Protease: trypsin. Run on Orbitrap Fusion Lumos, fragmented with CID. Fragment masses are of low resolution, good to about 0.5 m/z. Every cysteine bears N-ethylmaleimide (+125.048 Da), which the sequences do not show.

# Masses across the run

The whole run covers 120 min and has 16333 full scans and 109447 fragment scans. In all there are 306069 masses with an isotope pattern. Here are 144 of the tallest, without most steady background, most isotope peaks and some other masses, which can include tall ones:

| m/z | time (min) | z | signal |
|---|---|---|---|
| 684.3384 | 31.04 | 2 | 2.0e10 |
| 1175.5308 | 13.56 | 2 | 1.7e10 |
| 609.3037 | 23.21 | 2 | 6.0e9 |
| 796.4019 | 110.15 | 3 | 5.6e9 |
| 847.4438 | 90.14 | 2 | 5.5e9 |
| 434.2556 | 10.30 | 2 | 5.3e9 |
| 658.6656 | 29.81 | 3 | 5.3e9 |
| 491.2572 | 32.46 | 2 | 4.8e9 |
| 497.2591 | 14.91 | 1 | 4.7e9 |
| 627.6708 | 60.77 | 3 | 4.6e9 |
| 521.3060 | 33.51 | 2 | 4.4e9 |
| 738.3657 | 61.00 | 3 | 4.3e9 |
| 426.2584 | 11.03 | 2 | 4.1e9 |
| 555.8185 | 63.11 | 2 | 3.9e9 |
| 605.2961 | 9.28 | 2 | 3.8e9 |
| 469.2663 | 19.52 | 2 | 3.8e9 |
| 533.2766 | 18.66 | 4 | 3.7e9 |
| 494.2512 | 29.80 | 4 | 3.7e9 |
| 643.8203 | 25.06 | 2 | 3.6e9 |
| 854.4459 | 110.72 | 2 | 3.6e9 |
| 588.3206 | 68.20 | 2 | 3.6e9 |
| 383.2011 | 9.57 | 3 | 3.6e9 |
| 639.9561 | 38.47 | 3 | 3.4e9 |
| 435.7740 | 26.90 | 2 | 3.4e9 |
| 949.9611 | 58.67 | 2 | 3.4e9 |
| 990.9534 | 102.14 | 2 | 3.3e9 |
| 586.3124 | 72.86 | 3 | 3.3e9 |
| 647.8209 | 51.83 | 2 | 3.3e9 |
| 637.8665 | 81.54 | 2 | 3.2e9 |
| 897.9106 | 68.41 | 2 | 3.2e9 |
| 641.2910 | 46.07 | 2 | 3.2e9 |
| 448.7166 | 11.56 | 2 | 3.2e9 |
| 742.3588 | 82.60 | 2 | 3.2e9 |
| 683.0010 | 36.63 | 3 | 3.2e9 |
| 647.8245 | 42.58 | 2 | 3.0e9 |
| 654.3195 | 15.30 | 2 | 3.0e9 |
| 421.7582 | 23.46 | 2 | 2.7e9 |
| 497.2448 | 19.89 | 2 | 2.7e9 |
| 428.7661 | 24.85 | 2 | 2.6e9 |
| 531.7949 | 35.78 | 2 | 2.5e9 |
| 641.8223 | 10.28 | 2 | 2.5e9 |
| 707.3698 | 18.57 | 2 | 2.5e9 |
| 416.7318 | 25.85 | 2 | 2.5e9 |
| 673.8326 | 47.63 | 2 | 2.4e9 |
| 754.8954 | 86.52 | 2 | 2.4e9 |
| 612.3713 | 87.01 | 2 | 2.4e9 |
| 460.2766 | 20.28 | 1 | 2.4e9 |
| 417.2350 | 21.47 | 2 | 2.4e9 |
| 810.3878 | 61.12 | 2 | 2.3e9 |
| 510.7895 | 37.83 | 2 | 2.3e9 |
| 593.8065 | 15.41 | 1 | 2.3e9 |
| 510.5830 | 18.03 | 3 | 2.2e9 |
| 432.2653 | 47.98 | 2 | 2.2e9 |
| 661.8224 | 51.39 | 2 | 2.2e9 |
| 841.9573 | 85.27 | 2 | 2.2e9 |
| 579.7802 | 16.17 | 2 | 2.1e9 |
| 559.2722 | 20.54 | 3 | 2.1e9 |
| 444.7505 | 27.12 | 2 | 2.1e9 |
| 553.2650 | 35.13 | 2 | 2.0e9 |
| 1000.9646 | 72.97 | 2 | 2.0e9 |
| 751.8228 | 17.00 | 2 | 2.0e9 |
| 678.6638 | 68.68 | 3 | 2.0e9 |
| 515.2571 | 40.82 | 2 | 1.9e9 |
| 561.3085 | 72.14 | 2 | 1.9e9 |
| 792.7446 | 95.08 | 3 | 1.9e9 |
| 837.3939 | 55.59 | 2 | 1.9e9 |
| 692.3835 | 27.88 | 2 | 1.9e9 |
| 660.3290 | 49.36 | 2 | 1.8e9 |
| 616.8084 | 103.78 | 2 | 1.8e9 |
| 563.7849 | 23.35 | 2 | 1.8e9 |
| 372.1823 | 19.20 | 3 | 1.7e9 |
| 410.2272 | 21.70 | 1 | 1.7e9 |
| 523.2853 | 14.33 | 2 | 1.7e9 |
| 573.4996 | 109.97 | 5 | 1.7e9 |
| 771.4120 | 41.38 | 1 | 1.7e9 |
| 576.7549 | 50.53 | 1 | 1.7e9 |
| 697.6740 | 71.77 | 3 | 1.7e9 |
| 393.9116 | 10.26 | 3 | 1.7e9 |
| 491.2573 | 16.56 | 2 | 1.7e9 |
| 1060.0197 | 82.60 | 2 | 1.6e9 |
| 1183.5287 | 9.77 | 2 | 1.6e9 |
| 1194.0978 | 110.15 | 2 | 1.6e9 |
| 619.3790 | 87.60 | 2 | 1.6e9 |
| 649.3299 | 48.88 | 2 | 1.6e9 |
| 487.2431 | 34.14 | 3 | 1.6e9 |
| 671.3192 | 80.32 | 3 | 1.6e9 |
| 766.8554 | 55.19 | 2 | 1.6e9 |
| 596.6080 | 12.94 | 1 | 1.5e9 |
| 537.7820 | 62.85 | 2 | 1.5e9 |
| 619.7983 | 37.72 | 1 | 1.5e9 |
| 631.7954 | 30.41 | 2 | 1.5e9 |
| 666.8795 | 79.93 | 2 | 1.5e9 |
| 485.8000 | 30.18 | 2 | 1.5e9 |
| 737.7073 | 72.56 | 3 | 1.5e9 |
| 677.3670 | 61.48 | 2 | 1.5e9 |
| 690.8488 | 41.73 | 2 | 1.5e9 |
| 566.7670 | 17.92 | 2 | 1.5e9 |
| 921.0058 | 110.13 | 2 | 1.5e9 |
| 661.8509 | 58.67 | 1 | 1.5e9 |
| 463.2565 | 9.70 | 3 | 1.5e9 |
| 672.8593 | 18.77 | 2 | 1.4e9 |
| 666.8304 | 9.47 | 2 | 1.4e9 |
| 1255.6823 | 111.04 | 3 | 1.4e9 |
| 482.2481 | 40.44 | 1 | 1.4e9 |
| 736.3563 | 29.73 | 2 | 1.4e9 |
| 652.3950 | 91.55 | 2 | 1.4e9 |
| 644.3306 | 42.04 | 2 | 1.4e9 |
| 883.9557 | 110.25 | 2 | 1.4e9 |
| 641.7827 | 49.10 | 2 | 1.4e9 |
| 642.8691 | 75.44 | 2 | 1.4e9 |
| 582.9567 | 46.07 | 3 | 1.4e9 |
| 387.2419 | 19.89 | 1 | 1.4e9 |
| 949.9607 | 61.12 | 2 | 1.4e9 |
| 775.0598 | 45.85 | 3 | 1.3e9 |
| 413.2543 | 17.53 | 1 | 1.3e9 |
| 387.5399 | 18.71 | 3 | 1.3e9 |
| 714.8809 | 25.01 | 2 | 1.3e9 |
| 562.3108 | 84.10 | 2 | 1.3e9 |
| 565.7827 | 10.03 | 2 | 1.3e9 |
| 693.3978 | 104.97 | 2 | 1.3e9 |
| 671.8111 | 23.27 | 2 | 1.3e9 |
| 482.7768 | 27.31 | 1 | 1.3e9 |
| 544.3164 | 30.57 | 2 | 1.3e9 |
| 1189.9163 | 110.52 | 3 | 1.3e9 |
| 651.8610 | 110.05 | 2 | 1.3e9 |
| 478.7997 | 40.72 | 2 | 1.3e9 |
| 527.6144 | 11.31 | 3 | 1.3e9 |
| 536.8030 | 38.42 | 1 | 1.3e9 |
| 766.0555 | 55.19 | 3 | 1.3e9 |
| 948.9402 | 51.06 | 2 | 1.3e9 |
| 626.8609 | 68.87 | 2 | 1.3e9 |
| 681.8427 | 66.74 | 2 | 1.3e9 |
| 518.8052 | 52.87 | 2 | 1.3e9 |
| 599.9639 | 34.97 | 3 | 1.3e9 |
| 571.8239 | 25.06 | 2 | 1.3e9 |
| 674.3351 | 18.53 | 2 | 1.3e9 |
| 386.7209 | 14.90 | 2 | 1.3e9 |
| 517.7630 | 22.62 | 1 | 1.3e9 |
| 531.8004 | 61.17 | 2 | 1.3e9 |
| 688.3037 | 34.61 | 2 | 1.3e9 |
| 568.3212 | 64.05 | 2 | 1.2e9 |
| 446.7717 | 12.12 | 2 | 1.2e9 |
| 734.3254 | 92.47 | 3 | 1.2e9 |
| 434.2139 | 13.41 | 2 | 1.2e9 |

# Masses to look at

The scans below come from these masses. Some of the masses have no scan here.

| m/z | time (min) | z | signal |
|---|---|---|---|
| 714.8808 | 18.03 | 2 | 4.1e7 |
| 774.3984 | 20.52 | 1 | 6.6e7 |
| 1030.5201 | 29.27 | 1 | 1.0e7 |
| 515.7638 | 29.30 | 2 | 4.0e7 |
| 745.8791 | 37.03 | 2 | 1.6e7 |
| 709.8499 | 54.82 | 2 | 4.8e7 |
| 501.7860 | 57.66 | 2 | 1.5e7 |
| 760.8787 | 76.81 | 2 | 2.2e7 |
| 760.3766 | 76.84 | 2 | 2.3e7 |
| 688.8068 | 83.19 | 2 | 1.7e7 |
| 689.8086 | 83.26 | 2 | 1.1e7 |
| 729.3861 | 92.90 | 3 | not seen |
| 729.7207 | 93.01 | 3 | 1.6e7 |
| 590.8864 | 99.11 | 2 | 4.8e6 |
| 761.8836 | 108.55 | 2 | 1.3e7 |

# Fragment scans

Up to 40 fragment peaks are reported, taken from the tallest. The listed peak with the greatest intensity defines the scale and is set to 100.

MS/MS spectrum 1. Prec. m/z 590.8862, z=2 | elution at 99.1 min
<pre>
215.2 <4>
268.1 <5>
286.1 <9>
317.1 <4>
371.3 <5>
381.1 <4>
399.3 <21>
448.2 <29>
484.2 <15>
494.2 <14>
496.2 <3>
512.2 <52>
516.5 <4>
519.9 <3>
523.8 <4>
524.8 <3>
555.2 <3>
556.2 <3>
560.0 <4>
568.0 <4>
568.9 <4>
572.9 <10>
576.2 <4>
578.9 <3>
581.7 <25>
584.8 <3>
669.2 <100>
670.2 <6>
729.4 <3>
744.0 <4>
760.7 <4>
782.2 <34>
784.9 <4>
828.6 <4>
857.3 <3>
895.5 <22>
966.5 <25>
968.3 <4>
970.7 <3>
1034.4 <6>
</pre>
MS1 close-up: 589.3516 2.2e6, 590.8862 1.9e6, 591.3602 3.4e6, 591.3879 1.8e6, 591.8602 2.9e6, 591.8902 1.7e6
Ions assigned: 317.1 [y3 +GIK], 669.2 [y7], 782.2 [y8 +L], 895.5 [y9 +L], 448.2 [y9^2], 966.5 [y10 +A], 215.2 [b2 +LT], 286.1 [b3 +A], 399.3 [b4 +L], 512.2 [b5 +L], 1034.4 [b11], 555.2 [y6-NH3], 268.1 [b3-H2O], 381.1 [b4-H2O], 494.2 [b5-H2O], 371.3 [a4], 484.2 [a5 or y5-NH3], 581.7 [prec-H2O^2], 670.2 [y7 isotope]
Rank 1: LTALLPAALGIK (prob. 99%)

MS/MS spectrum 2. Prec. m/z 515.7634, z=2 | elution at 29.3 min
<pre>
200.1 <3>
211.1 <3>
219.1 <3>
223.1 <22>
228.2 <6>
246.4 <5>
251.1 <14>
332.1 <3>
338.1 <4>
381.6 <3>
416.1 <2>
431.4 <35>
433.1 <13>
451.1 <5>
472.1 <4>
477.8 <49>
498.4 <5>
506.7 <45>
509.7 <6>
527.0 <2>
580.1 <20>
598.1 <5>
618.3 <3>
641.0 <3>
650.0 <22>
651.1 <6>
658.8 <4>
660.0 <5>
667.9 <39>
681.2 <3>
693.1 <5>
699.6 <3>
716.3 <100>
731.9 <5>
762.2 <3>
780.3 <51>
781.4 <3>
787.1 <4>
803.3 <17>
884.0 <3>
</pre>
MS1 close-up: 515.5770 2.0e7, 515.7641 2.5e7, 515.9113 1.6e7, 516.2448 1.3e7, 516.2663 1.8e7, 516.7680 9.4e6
Ions assigned: 332.1 [y3 +ANK], 433.1 [y4 +T], 580.1 [y5 +F], 780.3 [y7 +SL], 472.1 [y8^2 +Y], 251.1 [b2 +SY], 338.1 [b3 +S], 451.1 [b4 +L], 598.1 [b5 +F], 416.1 [y4-NH3], 762.2 [y7-H2O], 681.2 [b6-H2O], 223.1 [a2], 506.7 [prec-H2O^2], 781.4 [y7 isotope]
Rank 1: SYSLFTANK (prob. 99%)

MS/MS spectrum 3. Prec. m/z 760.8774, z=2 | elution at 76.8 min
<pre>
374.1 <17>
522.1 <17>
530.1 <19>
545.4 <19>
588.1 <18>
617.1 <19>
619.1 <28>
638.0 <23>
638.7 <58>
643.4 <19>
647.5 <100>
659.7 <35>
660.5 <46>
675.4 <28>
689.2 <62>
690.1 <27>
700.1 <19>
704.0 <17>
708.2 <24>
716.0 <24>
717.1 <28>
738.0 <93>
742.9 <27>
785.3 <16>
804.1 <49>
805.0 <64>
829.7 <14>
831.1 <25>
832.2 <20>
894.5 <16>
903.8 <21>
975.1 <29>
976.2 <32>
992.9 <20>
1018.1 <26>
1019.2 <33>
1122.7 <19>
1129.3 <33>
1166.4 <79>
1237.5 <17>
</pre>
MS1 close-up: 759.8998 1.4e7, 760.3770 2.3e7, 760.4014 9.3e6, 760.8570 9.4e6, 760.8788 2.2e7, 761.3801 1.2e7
Ions assigned: 689.2 [y6], 804.1 [y7 +D], 1018.1 [y9 +DV], 647.5 [y11^2 +QF], 617.1 [b5], 716.0 [b6 +V], 831.1 [b7 +D], 690.1 [y6 isotope]
Rank 1: ILQFDVDPAEMNK as its M+1 isotope (prob. 99%)

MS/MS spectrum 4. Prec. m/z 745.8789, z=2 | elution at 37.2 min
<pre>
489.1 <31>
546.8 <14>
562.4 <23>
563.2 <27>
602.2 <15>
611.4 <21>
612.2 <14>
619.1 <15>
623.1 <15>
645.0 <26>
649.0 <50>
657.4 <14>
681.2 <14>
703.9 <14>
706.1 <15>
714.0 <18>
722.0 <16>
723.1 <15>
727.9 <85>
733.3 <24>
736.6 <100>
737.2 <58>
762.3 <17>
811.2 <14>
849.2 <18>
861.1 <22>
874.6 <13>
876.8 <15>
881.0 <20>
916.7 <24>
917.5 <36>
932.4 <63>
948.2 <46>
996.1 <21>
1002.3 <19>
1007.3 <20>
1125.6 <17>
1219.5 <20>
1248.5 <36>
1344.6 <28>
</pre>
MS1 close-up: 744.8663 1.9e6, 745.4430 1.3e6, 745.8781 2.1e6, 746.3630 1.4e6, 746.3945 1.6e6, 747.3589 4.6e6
Ions assigned: 489.1 [y4], 602.2 [y5 +L], 733.3 [y6 +M], 948.2 [y8 +SQ], 1248.5 [y11 +ATQ], 1002.3 [b9], 1344.6 [b12 +NEV], 736.6 [prec-H2O^2]
Rank 1: IEATQSQMLNEVK (prob. 99%)

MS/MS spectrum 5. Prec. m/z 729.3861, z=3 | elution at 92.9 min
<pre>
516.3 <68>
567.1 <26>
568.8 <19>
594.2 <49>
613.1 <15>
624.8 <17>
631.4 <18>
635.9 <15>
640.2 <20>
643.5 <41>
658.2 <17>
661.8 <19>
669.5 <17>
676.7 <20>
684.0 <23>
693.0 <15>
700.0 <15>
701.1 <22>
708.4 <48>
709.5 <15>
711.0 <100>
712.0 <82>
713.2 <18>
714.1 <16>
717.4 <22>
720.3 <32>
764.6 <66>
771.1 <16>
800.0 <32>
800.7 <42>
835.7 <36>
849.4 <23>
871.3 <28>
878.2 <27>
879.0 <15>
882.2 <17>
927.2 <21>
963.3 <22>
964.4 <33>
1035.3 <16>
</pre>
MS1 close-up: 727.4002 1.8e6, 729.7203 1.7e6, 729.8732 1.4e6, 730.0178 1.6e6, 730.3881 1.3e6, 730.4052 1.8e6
Ions assigned: 764.6 [y6], 594.2 [y11^2], 708.4 [y13^2 +EV], 800.7 [y15^2 +AL], 964.4 [y19^2], 658.2 [b7], 640.2 [b7-H2O], 516.3 [b5 or y9^2]
Rank 1: EEGEAAALEVGVPGIHPELIR (prob. 90%)

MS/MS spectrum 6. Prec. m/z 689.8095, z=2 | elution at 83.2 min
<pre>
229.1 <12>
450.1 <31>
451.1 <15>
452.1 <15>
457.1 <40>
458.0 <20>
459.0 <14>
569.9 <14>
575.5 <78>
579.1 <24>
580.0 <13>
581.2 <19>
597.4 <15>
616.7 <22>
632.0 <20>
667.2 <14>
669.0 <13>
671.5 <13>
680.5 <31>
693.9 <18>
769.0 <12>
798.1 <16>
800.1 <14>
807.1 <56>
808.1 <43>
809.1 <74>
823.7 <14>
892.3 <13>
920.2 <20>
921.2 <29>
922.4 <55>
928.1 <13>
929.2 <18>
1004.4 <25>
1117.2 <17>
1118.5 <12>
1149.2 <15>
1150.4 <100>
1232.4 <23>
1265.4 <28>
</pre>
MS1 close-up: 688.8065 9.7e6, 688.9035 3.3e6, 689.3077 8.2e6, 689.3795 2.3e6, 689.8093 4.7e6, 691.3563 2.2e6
Ions assigned: 450.1 [y4], 579.1 [y5 +E], 807.1 [y7 +DL], 920.2 [y8 +L], 632.0 [y10^2 +DC], 229.1 [b2 +LD], 457.1 [b3 +C], 569.9 [b4 +L], 798.1 [b6 +DL], 667.2 [b5-H2O], 680.5 [prec-NH3^2]
Rank 1: LDCLDLEGMDK as its M+2 isotope (prob. 99%)

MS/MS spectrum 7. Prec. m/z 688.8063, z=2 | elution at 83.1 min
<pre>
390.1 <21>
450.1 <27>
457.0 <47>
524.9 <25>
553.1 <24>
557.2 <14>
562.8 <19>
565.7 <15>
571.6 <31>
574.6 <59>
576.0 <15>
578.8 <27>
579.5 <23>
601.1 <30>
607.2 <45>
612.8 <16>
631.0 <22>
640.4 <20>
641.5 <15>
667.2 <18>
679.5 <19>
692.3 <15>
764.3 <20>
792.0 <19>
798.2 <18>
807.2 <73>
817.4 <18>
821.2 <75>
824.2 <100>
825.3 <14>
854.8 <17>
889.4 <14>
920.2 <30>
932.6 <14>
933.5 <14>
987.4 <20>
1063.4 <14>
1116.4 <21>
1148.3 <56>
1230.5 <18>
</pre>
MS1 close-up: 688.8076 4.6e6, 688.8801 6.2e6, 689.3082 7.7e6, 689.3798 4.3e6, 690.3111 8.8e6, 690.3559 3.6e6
Ions assigned: 450.1 [y4], 692.3 [y6 +LE], 807.2 [y7 +D], 920.2 [y8 +L], 1148.3 [y9 +C], 574.6 [y9^2], 457.0 [b3 +LDC], 798.2 [b6 +LDL], 553.1 [b4-NH3], 667.2 [b5-H2O], 679.5 [prec-H2O^2]
Rank 1: LDCLDLEGMDK (prob. 99%)

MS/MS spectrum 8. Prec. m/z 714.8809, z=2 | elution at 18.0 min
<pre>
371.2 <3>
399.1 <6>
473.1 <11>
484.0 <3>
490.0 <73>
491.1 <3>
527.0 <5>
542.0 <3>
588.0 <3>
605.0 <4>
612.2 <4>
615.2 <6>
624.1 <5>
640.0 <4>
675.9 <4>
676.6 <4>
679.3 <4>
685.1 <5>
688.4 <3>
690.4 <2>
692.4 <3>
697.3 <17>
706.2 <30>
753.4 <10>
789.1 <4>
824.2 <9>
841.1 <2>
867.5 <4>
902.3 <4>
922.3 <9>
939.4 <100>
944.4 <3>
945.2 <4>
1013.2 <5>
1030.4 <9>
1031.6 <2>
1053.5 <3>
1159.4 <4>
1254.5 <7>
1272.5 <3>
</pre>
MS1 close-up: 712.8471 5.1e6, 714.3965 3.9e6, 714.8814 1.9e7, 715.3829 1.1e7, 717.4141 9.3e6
Ions assigned: 490.0 [y4], 605.0 [y5 +D], 789.1 [y7 +LA], 902.3 [y8 +I], 1030.4 [y9 +Q], 1159.4 [y10 +E], 1272.5 [y11 +L], 399.1 [b3 +RLE], 753.4 [b6 +QIL], 824.2 [b7 +A], 939.4 [b8 +D], 1053.5 [b9 +N], 473.1 [y4-NH3], 588.0 [y5-NH3], 922.3 [b8-NH3], 371.2 [a3], 612.2 [a5], 706.2 [prec-H2O^2], 491.1 [y4 isotope], 1031.6 [y9 isotope]
Rank 1: RLEQILADNSNR (prob. 99%)

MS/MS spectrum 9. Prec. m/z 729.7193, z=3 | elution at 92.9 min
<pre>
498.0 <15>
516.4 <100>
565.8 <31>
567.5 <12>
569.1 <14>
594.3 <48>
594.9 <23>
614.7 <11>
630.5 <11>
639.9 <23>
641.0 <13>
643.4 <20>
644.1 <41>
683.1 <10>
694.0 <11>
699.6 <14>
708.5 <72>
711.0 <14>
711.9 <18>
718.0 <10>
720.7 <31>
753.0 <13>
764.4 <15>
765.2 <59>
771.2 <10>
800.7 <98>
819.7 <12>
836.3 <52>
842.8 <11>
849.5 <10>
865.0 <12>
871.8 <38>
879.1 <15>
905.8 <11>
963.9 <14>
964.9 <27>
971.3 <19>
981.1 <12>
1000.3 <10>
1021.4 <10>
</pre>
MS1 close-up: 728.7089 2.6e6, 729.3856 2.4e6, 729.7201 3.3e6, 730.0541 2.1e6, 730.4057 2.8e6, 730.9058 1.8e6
Ions assigned: 764.4 [y6], 565.8 [y10^2], 594.3 [y11^2 +G], 644.1 [y12^2 +V], 708.5 [y13^2 +E], 765.2 [y14^2 +L], 800.7 [y15^2 +A], 836.3 [y16^2 +A], 871.8 [y17^2 +A], 964.9 [y19^2 +GE], 711.9 [b15^2], 516.4 [y9^2 or b5]
Rank 1: EEGEAAALEVGVPGIHPELIR as its M+1 isotope (prob. 99%)

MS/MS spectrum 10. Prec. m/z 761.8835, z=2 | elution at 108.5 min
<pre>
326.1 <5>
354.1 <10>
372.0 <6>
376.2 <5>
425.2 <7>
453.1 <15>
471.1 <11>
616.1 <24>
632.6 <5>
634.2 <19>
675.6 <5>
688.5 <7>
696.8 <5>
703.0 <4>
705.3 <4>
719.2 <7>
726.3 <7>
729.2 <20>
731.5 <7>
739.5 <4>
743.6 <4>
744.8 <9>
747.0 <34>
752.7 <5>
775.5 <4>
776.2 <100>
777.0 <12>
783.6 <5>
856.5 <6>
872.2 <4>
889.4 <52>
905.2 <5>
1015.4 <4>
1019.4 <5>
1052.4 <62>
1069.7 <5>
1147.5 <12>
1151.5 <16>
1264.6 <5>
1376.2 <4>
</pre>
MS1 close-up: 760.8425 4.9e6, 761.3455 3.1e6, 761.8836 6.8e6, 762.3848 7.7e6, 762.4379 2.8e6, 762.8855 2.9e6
Ions assigned: 776.2 [y5], 889.4 [y6 +L], 1052.4 [y7 +Y], 1151.5 [y8 +V], 1264.6 [y9 +I], 372.0 [b3 +EEI], 471.1 [b4 +V], 634.2 [b5 +Y], 354.1 [b3-H2O], 453.1 [b4-H2O], 616.1 [b5-H2O], 729.2 [b6-H2O], 752.7 [prec-H2O^2]
Rank 1: EEIVYLPCIYR (prob. 99%)

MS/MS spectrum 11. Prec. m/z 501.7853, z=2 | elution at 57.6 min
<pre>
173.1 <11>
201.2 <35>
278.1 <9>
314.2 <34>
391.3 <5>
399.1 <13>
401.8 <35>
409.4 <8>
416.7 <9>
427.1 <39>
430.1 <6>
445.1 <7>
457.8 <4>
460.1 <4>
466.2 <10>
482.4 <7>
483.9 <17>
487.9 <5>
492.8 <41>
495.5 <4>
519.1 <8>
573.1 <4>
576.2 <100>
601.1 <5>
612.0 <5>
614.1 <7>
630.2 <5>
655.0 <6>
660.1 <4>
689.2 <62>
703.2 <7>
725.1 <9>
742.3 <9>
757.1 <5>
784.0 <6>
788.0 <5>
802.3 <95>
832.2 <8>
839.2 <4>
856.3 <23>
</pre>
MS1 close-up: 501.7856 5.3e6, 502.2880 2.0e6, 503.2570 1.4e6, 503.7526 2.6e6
Ions assigned: 278.1 [y2 +MK], 391.3 [y3 +L], 519.1 [y4 +Q], 576.2 [y5 +G], 689.2 [y6 +L], 802.3 [y7 +L], 401.8 [y7^2], 201.2 [b2 +AE], 314.2 [b3 +L], 427.1 [b4 +L], 483.9 [b5 +G], 612.0 [b6 +Q], 725.1 [b7 +L], 856.3 [b8 +M], 839.2 [b8-NH3], 173.1 [a2], 399.1 [a4], 466.2 [b5-H2O or y8^2], 492.8 [prec-H2O^2]
Rank 1: AELLGQLMK (prob. 99%)

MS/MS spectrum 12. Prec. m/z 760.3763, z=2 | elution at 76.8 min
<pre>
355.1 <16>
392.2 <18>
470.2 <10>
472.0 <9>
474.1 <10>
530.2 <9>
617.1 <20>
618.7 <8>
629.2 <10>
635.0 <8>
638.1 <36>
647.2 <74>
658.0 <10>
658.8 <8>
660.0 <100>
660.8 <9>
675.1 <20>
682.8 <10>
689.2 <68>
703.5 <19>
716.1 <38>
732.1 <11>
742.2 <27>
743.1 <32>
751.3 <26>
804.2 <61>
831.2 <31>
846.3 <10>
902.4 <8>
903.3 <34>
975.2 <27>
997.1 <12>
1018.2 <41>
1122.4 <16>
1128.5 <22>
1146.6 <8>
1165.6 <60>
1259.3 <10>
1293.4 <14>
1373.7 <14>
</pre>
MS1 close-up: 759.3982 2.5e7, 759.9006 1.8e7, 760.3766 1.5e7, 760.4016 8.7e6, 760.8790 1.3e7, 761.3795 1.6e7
Ions assigned: 392.2 [y3 +MNK], 689.2 [y6 +PAE], 804.2 [y7 +D], 903.3 [y8 +V], 1018.2 [y9 +D], 1165.6 [y10 +F], 1293.4 [y11 +Q], 647.2 [y11^2], 355.1 [b3 +ILQ], 617.1 [b5 +FD], 716.1 [b6 +V], 831.2 [b7 +D], 1128.5 [b10 +PAE], 1259.3 [b11 +M], 1373.7 [b12 +N], 474.1 [a4], 751.3 [prec-H2O^2]
Rank 1: ILQFDVDPAEMNK (prob. 99%)

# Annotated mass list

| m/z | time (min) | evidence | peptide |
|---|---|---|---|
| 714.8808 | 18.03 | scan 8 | RLEQILADNSNR |
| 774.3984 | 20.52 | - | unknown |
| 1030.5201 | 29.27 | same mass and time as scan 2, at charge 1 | SYSLFTANK |
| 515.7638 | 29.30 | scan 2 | SYSLFTANK |
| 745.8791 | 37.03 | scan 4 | IEATQSQMLNEVK |
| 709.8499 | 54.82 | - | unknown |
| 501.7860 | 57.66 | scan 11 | AELLGQLMK |
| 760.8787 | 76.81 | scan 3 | ILQFDVDPAEMNK as its M+1 isotope |
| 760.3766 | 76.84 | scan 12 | ILQFDVDPAEMNK |
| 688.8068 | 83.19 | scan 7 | LDCLDLEGMDK |
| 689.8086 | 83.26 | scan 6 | LDCLDLEGMDK as its M+2 isotope |
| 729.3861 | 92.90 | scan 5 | EEGEAAALEVGVPGIHPELIR |
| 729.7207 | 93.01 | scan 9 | EEGEAAALEVGVPGIHPELIR as its M+1 isotope |
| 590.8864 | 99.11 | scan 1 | LTALLPAALGIK |
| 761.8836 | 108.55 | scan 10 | EEIVYLPCIYR |